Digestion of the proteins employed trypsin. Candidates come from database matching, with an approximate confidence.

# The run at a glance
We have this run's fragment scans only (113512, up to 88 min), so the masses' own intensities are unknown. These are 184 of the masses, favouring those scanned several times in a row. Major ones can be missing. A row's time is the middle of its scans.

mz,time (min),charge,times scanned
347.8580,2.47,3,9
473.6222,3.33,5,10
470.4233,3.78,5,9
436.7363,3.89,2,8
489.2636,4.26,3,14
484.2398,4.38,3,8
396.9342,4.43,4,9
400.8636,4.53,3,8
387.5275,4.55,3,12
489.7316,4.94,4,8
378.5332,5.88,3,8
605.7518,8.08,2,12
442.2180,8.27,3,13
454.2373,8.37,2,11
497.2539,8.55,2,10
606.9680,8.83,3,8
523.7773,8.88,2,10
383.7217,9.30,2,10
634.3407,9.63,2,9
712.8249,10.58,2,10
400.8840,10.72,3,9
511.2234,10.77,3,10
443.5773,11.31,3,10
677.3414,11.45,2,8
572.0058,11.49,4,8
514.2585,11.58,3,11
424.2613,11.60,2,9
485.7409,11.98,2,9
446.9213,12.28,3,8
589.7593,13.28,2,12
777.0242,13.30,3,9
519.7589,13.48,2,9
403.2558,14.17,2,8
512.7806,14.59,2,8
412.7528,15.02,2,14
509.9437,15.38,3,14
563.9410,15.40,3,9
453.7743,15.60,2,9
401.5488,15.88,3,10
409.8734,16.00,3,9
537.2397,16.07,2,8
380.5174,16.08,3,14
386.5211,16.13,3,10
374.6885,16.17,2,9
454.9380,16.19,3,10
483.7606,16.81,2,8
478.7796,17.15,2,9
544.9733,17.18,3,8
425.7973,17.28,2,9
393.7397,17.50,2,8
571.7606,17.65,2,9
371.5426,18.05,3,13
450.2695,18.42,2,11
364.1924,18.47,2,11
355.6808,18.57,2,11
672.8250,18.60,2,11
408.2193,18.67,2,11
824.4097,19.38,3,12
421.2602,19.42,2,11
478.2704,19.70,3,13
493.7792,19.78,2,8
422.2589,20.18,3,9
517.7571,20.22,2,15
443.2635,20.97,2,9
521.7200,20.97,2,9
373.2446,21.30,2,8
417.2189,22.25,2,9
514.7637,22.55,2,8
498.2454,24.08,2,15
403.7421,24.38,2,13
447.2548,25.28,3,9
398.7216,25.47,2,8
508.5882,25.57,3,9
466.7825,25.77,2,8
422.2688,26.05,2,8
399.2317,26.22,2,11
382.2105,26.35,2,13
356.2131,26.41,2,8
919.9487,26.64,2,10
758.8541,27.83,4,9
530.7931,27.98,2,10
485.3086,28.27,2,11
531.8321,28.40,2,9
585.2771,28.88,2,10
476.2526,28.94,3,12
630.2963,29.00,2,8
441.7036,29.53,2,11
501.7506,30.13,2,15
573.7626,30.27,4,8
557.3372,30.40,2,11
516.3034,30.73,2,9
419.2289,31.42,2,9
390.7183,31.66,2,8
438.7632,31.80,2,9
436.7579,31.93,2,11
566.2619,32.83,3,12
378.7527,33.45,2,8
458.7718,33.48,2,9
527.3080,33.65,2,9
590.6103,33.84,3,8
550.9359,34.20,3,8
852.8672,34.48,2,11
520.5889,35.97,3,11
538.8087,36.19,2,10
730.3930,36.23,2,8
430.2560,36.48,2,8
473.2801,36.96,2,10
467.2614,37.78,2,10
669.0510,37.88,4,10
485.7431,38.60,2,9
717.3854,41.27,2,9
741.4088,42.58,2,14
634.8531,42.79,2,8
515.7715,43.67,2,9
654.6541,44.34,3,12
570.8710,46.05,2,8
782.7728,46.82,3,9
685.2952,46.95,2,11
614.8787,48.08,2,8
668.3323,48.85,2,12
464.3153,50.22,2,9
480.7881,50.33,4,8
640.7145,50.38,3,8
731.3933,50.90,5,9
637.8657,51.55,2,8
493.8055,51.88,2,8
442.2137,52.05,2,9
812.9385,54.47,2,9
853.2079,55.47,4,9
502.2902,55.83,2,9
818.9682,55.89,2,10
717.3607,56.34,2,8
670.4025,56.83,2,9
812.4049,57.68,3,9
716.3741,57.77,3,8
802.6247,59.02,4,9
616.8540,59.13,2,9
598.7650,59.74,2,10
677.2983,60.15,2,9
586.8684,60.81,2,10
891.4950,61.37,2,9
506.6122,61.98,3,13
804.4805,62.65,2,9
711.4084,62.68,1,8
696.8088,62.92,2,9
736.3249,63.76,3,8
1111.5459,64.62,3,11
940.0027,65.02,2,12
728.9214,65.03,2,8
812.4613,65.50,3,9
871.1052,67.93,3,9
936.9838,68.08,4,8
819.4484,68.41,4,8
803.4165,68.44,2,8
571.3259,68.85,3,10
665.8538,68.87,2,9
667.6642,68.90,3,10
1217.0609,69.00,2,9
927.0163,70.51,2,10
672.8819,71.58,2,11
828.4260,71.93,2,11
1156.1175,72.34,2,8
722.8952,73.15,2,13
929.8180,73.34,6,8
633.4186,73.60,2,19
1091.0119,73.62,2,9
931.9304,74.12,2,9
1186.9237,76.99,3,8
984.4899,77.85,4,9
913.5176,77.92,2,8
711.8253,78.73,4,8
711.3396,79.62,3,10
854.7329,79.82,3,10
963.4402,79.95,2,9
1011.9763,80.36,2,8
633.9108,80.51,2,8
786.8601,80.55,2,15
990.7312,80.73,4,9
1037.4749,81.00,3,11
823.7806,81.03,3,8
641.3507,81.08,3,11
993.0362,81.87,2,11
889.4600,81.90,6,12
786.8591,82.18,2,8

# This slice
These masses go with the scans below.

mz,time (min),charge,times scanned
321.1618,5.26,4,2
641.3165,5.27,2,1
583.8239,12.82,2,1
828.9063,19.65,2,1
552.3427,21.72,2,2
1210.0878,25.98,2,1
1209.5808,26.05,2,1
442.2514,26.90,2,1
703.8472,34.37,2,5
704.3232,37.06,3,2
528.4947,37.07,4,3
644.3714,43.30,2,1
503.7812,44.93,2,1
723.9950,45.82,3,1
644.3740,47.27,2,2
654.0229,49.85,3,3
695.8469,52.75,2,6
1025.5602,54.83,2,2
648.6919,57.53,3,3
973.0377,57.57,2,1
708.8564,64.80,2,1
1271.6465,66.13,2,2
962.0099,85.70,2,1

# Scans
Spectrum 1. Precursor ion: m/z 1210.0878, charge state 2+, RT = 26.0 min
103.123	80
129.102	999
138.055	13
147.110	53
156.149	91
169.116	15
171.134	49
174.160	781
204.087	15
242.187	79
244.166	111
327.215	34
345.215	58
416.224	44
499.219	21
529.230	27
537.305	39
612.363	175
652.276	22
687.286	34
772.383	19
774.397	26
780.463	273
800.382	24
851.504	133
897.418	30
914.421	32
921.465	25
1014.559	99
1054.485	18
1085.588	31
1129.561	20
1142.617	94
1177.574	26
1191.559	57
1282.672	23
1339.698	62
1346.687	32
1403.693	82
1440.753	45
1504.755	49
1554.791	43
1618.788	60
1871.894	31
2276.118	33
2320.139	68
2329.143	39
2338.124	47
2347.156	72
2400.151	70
Peak assignments: 147.110 y1, 244.166 y2, 345.215 y3, 612.363 y6, 780.463 y8, 851.504 y9, 1014.559 y10, 1085.588 y11, 1142.617 y12, 1346.687 y14, 1403.693 y15, 1504.755 y16, 1618.788 y17, 529.230 b5, 687.286 b7, 800.382 b8, 914.421 b9, 129.102 y1-H2O, 1282.672 y14-CH4SO, 1339.698 y15-CH4SO, 1440.753 y16-CH4SO, 1554.791 y17-CH4SO, 1054.485 b11-H2O, 772.383 a8, 537.305 internal-PAPVAT
Putative peptide: IGENDTGLNTGGM(ox)GAYAPAPVATPK picked at isotope +1 - 99%

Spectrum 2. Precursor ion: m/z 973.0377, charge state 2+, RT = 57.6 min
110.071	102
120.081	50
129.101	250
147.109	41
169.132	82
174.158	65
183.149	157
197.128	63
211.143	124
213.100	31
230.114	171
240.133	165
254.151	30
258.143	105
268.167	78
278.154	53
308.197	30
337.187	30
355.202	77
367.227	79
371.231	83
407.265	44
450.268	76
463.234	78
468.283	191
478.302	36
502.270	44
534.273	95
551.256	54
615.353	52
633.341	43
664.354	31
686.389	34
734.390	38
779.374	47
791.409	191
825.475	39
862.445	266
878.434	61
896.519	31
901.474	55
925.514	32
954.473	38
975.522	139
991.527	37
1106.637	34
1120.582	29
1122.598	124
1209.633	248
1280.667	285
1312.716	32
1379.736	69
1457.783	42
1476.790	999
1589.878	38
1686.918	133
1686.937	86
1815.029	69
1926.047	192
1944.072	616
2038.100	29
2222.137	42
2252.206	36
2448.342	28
Peak assignments: 278.154 y2, 463.234 y4, 534.273 y5, 633.341 y6, 734.390 y7, 791.409 y8, 862.445 y9, 975.522 y10, 1122.598 y11, 1209.633 y12, 1280.667 y13, 1379.736 y14, 1476.790 y15, 1589.878 y16, 1686.918 y17, 1815.029 y18, 258.143 b2, 355.202 b3, 468.283 b4, 129.101 y1-H2O, 240.133 b2-H2O, 337.187 b3-H2O, 450.268 b4-H2O, 1944.072 p, 169.132 internal-PV-CO, 183.149 internal-PL-CO, 197.128 internal-PV, 211.143 internal-PL, 230.114 internal-AGT, 268.167 internal-PVA, 308.197 internal-PLP, 407.265 internal-PLPV, 478.302 internal-PLPVA, 502.270 internal-PVASF, 615.353 internal-PVASFI, 120.081 immonium F
Putative peptide: EKPLPVASFIAGTVAGQMK picked at isotope +1 - 99%

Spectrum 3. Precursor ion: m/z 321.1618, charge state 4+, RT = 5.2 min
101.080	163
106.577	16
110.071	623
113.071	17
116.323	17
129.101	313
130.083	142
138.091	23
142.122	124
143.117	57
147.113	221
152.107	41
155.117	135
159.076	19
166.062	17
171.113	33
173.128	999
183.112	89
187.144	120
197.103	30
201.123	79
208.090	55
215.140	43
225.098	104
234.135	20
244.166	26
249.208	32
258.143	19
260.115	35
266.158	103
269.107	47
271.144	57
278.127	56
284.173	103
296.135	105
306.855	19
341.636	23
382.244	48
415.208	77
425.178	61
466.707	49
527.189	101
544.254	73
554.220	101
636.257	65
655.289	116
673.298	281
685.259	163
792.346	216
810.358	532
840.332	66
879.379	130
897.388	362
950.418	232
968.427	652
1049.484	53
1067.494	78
Peak assignments: 147.113 y1, 284.173 y2, 415.208 y3, 544.254 y4, 673.298 y5, 810.358 y6, 897.388 y7, 968.427 y8, 1067.494 y9, 215.140 b2, 129.101 y1-H2O, 655.289 y5-H2O, 792.346 y6-H2O, 879.379 y7-H2O, 950.418 y8-H2O, 1049.484 y9-H2O, 187.144 a2, 143.117 internal-VA-CO, 159.076 internal-AS, 171.113 internal-VA, 173.128 internal-TV-CO, 183.112 internal-TV-H2O, 197.103 internal-SH-CO, 201.123 internal-TV, 225.098 internal-SH, 258.143 internal-VAS, 269.107 internal-MH, 278.127 internal-ASH-H2O, 296.135 internal-ASH, 425.178 internal-ASHE, 527.189 internal-HEEM, 110.071 immonium H
Putative peptide: LTVASHEEMHK - 99%

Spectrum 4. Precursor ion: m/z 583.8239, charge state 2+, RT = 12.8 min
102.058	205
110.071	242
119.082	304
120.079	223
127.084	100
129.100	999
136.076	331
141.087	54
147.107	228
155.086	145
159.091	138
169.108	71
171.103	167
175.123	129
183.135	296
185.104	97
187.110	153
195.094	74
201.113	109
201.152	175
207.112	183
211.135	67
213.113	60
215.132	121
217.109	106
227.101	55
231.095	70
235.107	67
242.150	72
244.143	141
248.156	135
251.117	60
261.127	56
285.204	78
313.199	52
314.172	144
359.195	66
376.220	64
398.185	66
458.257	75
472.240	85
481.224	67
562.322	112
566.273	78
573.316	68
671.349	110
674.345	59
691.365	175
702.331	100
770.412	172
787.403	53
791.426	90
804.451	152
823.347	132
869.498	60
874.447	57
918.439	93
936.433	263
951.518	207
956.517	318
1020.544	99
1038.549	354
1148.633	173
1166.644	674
Peak assignments: 376.220 y3, 562.322 y5, 691.365 y6, 804.451 y7, 951.518 y8, 1038.549 y9, 791.426 b7, 1020.544 b9, 359.195 y3-NH3, 458.257 y4-NH3, 674.345 b6-H2O, 1166.644 p, 120.079 immonium F
Putative peptide: KSFLESVQTK - 99%

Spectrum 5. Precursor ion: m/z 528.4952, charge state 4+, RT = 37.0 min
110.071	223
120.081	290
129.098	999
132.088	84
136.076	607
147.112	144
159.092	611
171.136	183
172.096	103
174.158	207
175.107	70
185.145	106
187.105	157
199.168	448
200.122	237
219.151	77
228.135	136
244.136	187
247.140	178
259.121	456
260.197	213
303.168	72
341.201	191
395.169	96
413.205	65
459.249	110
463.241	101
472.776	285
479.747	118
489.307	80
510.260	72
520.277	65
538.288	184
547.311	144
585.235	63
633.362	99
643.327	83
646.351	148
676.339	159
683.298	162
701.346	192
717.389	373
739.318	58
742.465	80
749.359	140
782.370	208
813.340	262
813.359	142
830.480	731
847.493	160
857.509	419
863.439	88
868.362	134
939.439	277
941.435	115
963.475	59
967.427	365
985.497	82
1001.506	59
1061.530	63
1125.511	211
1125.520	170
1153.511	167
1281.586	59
Peak assignments: 260.197 y2, 538.288 y4, 701.346 y5, 585.235 b5, 813.359 b7, 967.427 b9, 1153.511 b10, 1281.586 b11, 520.277 y4-H2O, 941.435 y7-NH3, 749.359 b7-CH4SO, 939.439 a9, 1125.520 a10, 110.071 immonium H, 136.076 immonium Y, 159.092 immonium W
Putative peptide: HGM(ox)KDEVPGWQEYYDKL - 99%

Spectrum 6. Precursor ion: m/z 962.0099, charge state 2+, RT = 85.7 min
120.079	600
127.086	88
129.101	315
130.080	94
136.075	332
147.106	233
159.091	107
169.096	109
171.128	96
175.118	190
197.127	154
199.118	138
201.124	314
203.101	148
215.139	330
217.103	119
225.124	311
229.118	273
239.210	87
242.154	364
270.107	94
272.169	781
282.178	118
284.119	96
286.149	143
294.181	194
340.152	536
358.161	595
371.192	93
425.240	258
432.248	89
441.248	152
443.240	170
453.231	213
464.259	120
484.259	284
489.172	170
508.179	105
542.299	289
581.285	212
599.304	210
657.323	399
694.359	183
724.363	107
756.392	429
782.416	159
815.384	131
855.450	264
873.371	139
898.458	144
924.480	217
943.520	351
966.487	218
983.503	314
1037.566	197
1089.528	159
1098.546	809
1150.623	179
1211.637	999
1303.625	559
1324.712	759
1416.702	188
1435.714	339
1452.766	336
Peak assignments: 294.181 y2, 441.248 y3, 542.299 y4, 657.323 y5, 756.392 y6, 855.450 y7, 1098.546 y9, 1211.637 y10, 1324.712 y11, 1452.766 y12, 358.161 b3, 599.304 b5, 129.101 y1-H2O, 966.487 y8-NH3, 225.124 b2-H2O, 340.152 b3-H2O, 453.231 b4-H2O, 581.285 b5-H2O, 215.139 a2, 201.124 internal-LD-CO, 229.118 internal-LD, 120.079 immonium F
Putative peptide: ELDIQLLDQVVDTFFK - 99%

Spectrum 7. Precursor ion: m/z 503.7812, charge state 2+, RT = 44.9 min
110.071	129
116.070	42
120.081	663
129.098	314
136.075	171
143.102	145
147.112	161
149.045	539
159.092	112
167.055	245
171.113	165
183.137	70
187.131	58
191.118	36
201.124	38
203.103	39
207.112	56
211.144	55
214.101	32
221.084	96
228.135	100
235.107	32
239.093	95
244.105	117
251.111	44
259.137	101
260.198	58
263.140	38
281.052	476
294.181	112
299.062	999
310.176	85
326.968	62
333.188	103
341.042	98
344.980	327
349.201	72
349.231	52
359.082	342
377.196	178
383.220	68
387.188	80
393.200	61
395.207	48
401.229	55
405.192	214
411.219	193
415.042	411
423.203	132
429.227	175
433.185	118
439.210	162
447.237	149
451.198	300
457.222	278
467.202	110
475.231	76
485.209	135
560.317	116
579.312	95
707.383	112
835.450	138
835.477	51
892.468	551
Peak assignments: 147.112 y1, 333.188 y2, 447.237 y3, 560.317 y4, 707.383 y5, 835.450 y7, 892.468 y8, 171.113 b2, 228.135 b3, 429.227 y3-H2O, 120.081 immonium F, 159.092 immonium W
Putative peptide: IGGAFLNWK picked at isotope +1 - 99%

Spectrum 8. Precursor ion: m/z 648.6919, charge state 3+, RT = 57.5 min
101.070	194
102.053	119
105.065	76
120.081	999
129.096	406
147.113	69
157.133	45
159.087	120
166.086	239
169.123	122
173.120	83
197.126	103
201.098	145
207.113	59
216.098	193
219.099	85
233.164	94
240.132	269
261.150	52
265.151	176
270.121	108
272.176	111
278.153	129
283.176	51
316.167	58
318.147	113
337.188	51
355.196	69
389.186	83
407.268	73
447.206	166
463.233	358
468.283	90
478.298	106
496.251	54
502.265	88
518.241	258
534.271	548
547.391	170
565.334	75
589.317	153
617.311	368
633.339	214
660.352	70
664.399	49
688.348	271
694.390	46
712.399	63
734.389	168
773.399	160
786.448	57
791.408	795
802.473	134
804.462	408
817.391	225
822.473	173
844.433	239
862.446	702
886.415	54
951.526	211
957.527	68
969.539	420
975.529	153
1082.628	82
Peak assignments: 147.113 y1, 278.153 y2, 463.233 y4, 534.271 y5, 633.339 y6, 734.389 y7, 791.408 y8, 862.446 y9, 975.529 y10, 355.196 b3, 468.283 b4, 565.334 b5, 664.399 b6, 822.473 b8, 969.539 b9, 1082.628 b10, 389.186 y3-NH3, 773.399 y8-H2O, 844.433 y9-H2O, 957.527 y10-H2O, 240.132 b2-H2O, 337.188 b3-H2O, 804.462 b8-H2O, 951.526 b9-H2O, 197.126 internal-PV, 407.268 internal-PLPV, 478.298 internal-PLPVA, 502.265 internal-PVASF, 101.070 immonium Q, 120.081 immonium F
Putative peptide: EKPLPVASFIAGTVAGQMK - 99%

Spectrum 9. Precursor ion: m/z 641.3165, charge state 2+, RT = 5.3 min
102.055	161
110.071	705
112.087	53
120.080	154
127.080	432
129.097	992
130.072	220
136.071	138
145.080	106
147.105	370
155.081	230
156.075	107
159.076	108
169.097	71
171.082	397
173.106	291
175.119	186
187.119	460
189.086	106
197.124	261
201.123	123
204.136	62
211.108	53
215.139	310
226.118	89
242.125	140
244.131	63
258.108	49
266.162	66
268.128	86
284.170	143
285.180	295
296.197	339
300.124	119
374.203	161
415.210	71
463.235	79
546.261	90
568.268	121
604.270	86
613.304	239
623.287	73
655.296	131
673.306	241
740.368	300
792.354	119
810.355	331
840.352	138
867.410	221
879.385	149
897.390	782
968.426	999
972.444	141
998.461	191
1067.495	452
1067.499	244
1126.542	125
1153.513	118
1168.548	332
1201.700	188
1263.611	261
Same neutral mass as scan 3, at another charge and at about the same time. Recurring here: that scan's b2, y2, y3, y5, y6, y7, y8 and y9.
Peak assignments: 284.170 y2, 415.210 y3, 673.306 y5, 810.355 y6, 897.390 y7, 968.426 y8, 1067.495 y9, 1168.548 y10, 215.139 b2, 867.410 b8, 998.461 b9, 568.268 b10^2, 266.162 y2-H2O, 655.296 y5-H2O, 792.354 y6-H2O, 879.385 y7-H2O, 296.197 b3-H2O, 159.076 internal-AS, 201.123 internal-TV, 102.055 immonium E, 110.071 immonium H
Putative peptide: LTVASHEEMHK - 99%

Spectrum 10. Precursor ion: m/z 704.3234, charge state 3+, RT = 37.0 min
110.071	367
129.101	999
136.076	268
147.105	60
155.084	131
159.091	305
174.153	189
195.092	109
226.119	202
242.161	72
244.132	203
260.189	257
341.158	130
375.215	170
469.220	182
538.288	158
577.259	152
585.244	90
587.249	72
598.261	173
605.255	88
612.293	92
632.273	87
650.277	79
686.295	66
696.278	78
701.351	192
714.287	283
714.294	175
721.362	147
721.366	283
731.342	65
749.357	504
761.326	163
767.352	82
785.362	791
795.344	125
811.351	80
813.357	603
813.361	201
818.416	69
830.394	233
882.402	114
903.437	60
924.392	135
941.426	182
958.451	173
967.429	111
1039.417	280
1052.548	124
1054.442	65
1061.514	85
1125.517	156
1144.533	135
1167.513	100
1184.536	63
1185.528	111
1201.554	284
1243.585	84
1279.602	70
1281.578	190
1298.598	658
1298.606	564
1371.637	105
The same neutral mass as scan 5, in a different charge state and at about the same time. Shared peaks include scan 5's b5, b7, b9, b11, y4 and y5.
Peak assignments: 538.288 y4, 701.351 y5, 830.394 y6, 958.451 y7, 1144.533 y8, 1201.554 y9, 1298.606 y10, 585.244 b5, 714.287 b6, 813.357 b7, 967.429 b9, 577.259 b10^2, 1281.578 b11, 813.361 y6-NH3, 941.426 y7-NH3, 1184.536 y9-NH3, 696.278 b6-H2O, 749.357 b7-CH4SO, 795.344 b7-H2O, 903.437 b9-CH4SO, 686.295 a6, 785.362 a7, 469.220 internal-PGWQ, 598.261 internal-PGWQE, 761.326 internal-PGWQEY, 110.071 immonium H, 136.076 immonium Y, 159.091 immonium W
Putative peptide: HGM(ox)KDEVPGWQEYYDKL - 99%

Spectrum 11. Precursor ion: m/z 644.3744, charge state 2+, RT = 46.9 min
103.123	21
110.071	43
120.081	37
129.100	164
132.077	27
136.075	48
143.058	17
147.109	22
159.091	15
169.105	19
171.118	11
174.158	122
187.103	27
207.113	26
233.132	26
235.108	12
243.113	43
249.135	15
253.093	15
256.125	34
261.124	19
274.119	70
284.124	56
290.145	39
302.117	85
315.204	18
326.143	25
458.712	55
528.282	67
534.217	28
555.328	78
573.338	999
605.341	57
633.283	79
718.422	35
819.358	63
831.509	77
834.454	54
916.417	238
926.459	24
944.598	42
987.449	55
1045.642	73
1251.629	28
Peak assignments: 605.341 y5, 718.422 y6, 831.509 y7, 944.598 y8, 1045.642 y9, 243.113 b2, 326.143 b3-H2O, 136.075 immonium Y
Putative peptide: NQTIILPIYGR - 85%; else other - 15%

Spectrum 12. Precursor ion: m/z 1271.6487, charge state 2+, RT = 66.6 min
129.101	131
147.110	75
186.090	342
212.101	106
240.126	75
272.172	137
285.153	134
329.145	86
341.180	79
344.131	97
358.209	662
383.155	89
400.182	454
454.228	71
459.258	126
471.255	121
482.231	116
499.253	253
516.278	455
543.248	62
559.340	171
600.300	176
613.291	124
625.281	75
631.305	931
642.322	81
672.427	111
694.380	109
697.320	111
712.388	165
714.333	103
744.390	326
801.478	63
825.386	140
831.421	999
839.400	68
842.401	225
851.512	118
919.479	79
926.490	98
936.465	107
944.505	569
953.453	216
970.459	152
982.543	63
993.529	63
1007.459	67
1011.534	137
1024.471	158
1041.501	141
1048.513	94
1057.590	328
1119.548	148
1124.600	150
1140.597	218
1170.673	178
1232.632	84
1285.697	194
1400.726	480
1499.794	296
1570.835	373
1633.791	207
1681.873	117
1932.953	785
Peak assignments: nothing assigned
Putative peptide: no reliable match
Some peaks fit a peptide that may have been co-isolated: ANVDVTNQQAVDDLLLSLDGTPNK [z=2] - 358.209 y3, 400.182 b4, 459.258 y4, 499.253 b5, 516.278 y5, 600.300 b6, 631.305 y6, 744.390 y7, 831.421 y8, 842.401 b8, 944.505 y9, 970.459 b9, 1041.501 b10, 1057.590 y10, 1170.673 y11, 1285.697 y12, 1400.726 y13, 1499.794 y14, 1570.835 y15

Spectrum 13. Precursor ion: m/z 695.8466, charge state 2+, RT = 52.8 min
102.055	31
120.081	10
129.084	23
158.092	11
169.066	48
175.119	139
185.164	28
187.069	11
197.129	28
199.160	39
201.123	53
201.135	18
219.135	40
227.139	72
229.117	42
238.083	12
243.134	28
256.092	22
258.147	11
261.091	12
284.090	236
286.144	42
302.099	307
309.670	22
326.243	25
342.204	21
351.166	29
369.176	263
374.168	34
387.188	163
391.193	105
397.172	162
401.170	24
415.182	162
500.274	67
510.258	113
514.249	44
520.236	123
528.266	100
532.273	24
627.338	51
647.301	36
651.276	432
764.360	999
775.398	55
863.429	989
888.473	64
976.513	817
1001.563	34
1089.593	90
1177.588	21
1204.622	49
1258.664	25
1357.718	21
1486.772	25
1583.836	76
Peak assignments: 175.119 y1, 391.193 y3, 520.236 y4, 651.276 y5, 764.360 y6, 863.429 y7, 976.513 y8, 1089.593 y9, 1204.622 y10, 187.069 b2, 302.099 b3, 415.182 b4, 528.266 b5, 627.338 b6, 158.092 y1-NH3, 374.168 y3-NH3, 284.090 b3-H2O, 397.172 b4-H2O, 510.258 b5-H2O, 102.055 a1, 387.188 a4, 500.274 a5, 201.123 internal-DI-CO, 229.117 internal-DI, 261.091 internal-ME, 326.243 internal-ILV, 342.204 internal-DIL
Putative peptide: EGDILVLMESER - 99%

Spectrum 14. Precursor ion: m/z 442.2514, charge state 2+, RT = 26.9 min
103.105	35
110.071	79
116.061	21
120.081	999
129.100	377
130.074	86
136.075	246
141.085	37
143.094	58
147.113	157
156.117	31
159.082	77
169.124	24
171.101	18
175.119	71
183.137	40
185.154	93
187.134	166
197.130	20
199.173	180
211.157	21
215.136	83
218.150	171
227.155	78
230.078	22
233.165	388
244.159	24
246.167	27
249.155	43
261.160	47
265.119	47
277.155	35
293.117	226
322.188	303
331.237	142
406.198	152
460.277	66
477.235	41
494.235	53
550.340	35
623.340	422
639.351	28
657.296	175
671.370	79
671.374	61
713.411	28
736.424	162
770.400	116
Peak assignments: 147.113 y1, 218.150 y2, 331.237 y3, 460.277 y4, 623.340 y5, 736.424 y6, 261.160 b2, 233.165 a2, 277.155 internal-LY, 406.198 internal-LYE, 477.235 internal-YEIA, 120.081 immonium F, 136.075 immonium Y
Putative peptide: FLYEIAK - 99%

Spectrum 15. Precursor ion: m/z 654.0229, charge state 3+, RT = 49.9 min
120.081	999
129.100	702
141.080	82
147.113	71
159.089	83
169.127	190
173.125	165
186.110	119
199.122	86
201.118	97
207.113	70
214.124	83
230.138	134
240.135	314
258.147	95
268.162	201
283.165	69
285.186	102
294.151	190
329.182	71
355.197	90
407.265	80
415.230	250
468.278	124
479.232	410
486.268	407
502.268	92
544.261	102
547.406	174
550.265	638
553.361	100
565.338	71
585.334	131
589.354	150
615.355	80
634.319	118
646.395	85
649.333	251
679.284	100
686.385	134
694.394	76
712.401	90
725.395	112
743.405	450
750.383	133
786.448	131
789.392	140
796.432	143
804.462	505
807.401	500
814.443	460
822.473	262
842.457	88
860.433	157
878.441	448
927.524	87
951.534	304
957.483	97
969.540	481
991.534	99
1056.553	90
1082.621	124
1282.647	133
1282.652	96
Compared with scan 8, this peptide measures about 15.99 Da heavier. Shared peaks include scan 8's b3, b4, b5, b8, b9, b10 and y1. Shifted by that mass: that scan's y2 to 294.151, y4 to 479.232, y5 to 550.265, y6 to 649.333, y7 to 750.383.
Peak assignments: 147.113 y1, 294.151 y2, 479.232 y4, 550.265 y5, 649.333 y6, 750.383 y7, 807.401 y8, 878.441 y9, 991.534 y10, 258.147 b2, 355.197 b3, 468.278 b4, 565.338 b5, 283.165 b5^2, 822.473 b8, 969.540 b9, 1082.621 b10, 415.230 y4-CH4SO, 486.268 y5-CH4SO, 585.334 y6-CH4SO, 686.385 y7-CH4SO, 743.405 y8-CH4SO, 789.392 y8-H2O, 814.443 y9-CH4SO, 860.433 y9-H2O, 927.524 y10-CH4SO, 240.135 b2-H2O, 646.395 b6-H2O, 804.462 b8-H2O, 951.534 b9-H2O, 329.182 internal-AGTV, 407.265 internal-PLPV, 502.268 internal-PVASF, 120.081 immonium F
Putative peptide: EKPLPVASFIAGTVAGQM(ox)K - 99%

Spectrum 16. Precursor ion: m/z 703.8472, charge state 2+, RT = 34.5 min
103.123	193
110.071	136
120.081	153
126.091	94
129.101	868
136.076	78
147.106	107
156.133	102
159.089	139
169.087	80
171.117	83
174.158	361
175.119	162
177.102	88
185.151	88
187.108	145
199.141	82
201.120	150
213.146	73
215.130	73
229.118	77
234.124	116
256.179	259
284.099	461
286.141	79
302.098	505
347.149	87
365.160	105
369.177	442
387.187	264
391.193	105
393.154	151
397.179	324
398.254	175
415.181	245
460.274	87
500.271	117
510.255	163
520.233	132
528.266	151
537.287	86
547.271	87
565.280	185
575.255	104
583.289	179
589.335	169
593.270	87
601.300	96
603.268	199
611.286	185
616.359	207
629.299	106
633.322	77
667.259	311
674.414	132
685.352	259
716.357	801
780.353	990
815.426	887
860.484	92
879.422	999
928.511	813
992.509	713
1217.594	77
Compared with scan 13, this peptide measures about 16.00 Da heavier. The peaks in common include that scan's b3, b4, b5, y1, y3 and y4. Shifted by that mass: that scan's y6 to 780.353, y7 to 879.422, y8 to 992.509.
Peak assignments: 175.119 y1, 391.193 y3, 520.233 y4, 780.353 y6, 879.422 y7, 992.509 y8, 302.098 b3, 415.181 b4, 528.266 b5, 603.268 y5-CH4SO, 716.357 y6-CH4SO, 815.426 y7-CH4SO, 928.511 y8-CH4SO, 510.255 b5-H2O, 387.187 a4, 500.271 a5, 286.141 internal-GDI
Putative peptide: EGDILVLM(ox)ESER - 99%

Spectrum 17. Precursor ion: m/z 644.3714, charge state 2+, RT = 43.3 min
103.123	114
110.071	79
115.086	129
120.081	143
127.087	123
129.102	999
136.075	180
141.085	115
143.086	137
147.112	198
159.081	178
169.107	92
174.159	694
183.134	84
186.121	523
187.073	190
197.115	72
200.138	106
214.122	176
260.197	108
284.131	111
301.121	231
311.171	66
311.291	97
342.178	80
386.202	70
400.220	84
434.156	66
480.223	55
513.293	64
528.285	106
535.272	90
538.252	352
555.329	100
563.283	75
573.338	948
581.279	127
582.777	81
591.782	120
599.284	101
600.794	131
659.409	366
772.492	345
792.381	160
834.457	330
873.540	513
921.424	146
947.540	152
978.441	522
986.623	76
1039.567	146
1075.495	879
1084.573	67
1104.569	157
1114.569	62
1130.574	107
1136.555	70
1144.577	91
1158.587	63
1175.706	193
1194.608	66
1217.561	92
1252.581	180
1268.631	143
Peak assignments: 147.112 y1, 260.197 y2, 659.409 y7, 772.492 y8, 873.540 y9, 986.623 y10, 187.073 b2, 129.102 y1-H2O
Putative peptide: GENLTIAASGILK picked at isotope +1 - 90%

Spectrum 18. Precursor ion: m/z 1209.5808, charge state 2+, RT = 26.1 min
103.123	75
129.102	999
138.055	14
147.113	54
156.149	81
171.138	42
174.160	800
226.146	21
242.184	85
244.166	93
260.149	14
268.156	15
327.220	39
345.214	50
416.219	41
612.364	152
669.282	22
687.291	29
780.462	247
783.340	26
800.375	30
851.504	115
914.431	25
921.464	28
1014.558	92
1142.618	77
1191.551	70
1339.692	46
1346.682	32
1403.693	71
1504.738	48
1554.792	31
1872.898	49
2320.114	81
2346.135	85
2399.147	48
Peak assignments: 147.113 y1, 244.166 y2, 345.214 y3, 612.364 y6, 780.462 y8, 851.504 y9, 1014.558 y10, 1142.618 y12, 1346.682 y14, 1403.693 y15, 1504.738 y16, 687.291 b7, 800.375 b8, 914.431 b9, 129.102 y1-H2O, 1339.692 y15-CH4SO, 1554.792 y17-CH4SO, 1872.898 y20-NH3, 669.282 b7-H2O, 783.340 b8-NH3
Putative peptide: IGENDTGLNTGGM(ox)GAYAPAPVATPK - 99%

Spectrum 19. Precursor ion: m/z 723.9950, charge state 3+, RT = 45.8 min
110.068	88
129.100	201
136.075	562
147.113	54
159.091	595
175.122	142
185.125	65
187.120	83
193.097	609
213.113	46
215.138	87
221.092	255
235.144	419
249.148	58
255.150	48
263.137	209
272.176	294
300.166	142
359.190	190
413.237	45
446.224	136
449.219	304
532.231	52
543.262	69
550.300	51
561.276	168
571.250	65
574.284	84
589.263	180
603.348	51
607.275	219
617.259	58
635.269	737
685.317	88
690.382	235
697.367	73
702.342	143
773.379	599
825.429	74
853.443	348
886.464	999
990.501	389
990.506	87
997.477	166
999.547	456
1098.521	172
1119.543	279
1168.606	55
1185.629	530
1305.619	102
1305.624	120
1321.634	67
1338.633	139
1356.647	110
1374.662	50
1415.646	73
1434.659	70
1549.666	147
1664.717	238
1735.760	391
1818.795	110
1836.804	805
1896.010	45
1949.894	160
Peak assignments: 175.122 y1, 603.348 y5, 690.382 y6, 853.443 y7, 990.501 y8, 1119.543 y9, 1305.624 y10, 1434.659 y11, 1664.717 y13, 1735.760 y14, 1836.804 y15, 1949.894 y16, 221.092 b2, 1818.795 y15-H2O, 193.097 a2, 215.138 internal-IT, 136.075 immonium Y, 159.091 immonium W
Putative peptide: GYITADDEWEHYSSELVR - 99%

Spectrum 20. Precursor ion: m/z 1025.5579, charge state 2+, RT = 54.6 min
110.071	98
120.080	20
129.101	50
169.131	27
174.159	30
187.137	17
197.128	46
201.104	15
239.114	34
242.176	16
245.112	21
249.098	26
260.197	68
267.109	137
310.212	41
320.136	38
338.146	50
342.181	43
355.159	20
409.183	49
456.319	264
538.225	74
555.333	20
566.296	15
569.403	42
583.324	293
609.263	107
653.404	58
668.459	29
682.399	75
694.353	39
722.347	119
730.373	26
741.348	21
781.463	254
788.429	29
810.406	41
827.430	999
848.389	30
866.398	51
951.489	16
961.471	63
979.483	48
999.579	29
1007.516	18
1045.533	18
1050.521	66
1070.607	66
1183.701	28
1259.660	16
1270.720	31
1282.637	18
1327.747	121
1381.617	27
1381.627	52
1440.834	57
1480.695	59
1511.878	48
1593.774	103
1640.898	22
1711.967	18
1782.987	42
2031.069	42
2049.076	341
Peak assignments: 260.197 y2, 456.319 y4, 569.403 y5, 999.579 y9, 1070.607 y10, 1183.701 y11, 1270.720 y12, 1327.747 y13, 1440.834 y14, 1511.878 y15, 1640.898 y16, 1711.967 y17, 1782.987 y18, 267.109 b2, 338.146 b3, 409.183 b4, 538.225 b5, 609.263 b6, 722.347 b7, 866.398 b9, 979.483 b10, 1050.521 b11, 1381.627 b14, 1480.695 b15, 1593.774 b16, 129.101 y1-H2O, 249.098 b2-H2O, 320.136 b3-H2O, 848.389 b9-H2O, 961.471 b10-H2O, 239.114 a2, 694.353 a7, 951.489 a10, 2049.076 p, 197.128 internal-PV, 310.212 internal-VLP, 110.071 immonium H
Putative peptide: HEAAEALGSIATDDVLPVLK picked at isotope +1 - 90%

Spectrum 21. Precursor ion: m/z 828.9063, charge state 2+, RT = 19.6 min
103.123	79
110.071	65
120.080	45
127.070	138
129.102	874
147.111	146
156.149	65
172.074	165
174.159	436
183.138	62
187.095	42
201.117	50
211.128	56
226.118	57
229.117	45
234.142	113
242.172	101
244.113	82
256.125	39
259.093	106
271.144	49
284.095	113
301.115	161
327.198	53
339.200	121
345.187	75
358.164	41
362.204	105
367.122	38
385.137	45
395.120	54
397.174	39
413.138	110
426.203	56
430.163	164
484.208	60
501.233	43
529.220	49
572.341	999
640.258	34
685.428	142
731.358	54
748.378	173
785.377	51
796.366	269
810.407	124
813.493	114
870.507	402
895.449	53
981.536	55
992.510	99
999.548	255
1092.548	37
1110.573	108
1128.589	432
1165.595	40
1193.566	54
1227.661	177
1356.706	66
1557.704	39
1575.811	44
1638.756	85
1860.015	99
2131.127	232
Peak assignments: 147.111 y1, 234.142 y2, 362.204 y3, 572.341 y5, 685.428 y6, 813.493 y8, 870.507 y9, 999.548 y10, 1128.589 y11, 1227.661 y12, 1356.706 y13, 172.074 b2, 301.115 b3, 430.163 b4, 529.220 b5, 129.102 y1-H2O, 981.536 y10-H2O, 1110.573 y11-H2O, 640.258 b6-H2O, 501.233 a5, 229.117 internal-EV, 259.093 internal-EE, 339.200 internal-PLQ, 358.164 internal-EEV
Putative peptide: GNEEVEEGGALPLQSK - 99%

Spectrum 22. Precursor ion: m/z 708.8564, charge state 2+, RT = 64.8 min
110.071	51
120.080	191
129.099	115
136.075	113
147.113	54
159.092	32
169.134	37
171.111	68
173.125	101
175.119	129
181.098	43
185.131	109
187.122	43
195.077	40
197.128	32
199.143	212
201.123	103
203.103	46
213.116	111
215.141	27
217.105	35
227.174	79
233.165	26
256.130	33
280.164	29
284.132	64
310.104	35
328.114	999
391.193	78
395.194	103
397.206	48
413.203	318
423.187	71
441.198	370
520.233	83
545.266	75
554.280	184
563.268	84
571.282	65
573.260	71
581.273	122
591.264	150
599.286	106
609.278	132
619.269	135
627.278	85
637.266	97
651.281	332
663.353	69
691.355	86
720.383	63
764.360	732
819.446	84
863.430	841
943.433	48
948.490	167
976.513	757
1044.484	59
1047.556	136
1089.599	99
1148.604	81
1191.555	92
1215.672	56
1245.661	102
Against scan 13, the neutral mass is about 26.02 Da heavier. The peaks in common include that scan's y1, y3, y4, y5, y6, y7, y8 and y9. Shifted by that mass: scan 13's b3 to 328.114, b4 to 441.198, b5 to 554.280.
Peak assignments: 175.119 y1, 391.193 y3, 520.233 y4, 651.281 y5, 764.360 y6, 863.430 y7, 976.513 y8, 1089.599 y9, 328.114 b3, 441.198 b4, 554.280 b5, 195.077 b2-H2O, 310.104 b3-H2O, 423.187 b4-H2O, 413.203 a4, 227.174 internal-IL
Putative peptide: (+26)-EGDILVLMESER - 90%

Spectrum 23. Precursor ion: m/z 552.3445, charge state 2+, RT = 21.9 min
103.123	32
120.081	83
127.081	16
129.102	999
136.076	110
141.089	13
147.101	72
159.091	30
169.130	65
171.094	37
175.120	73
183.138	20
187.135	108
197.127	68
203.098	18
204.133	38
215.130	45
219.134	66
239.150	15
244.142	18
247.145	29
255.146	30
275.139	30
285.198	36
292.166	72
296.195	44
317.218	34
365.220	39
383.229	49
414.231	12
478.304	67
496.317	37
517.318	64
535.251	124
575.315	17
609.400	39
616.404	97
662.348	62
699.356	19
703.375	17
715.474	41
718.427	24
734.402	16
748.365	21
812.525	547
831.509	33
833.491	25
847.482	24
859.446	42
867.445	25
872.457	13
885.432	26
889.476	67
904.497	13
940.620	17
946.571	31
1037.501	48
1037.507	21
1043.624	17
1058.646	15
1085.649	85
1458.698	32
Peak assignments: 204.133 y2, 317.218 y3, 616.404 y6, 715.474 y7, 812.525 y8, 940.620 y9, 292.166 b2, 129.102 y1-H2O, 275.139 b2-NH3, 296.195 internal-PVV, 383.229 internal-PVVS, 496.317 internal-PVVSI, 609.400 internal-PVVSIL, 136.076 immonium Y
Putative peptide: YKPVVSILGK - 99%

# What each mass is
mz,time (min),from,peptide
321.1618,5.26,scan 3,LTVASHEEMHK
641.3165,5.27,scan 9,LTVASHEEMHK
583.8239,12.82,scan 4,KSFLESVQTK
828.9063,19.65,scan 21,GNEEVEEGGALPLQSK
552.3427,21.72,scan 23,YKPVVSILGK
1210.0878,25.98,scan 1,IGENDTGLNTGGM(ox)GAYAPAPVATPK picked at isotope +1
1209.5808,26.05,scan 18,IGENDTGLNTGGM(ox)GAYAPAPVATPK
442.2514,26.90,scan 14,FLYEIAK
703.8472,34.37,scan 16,EGDILVLM(ox)ESER
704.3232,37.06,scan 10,HGM(ox)KDEVPGWQEYYDKL
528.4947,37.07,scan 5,HGM(ox)KDEVPGWQEYYDKL
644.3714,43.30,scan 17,GENLTIAASGILK picked at isotope +1
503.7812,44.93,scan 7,IGGAFLNWK picked at isotope +1
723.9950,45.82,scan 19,GYITADDEWEHYSSELVR
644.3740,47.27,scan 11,NQTIILPIYGR
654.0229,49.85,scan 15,EKPLPVASFIAGTVAGQM(ox)K
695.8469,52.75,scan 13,EGDILVLMESER
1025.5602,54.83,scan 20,HEAAEALGSIATDDVLPVLK picked at isotope +1
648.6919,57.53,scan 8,EKPLPVASFIAGTVAGQMK
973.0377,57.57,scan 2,EKPLPVASFIAGTVAGQMK picked at isotope +1
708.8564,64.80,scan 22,(+26)-EGDILVLMESER
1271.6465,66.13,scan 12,unassigned
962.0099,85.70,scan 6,ELDIQLLDQVVDTFFK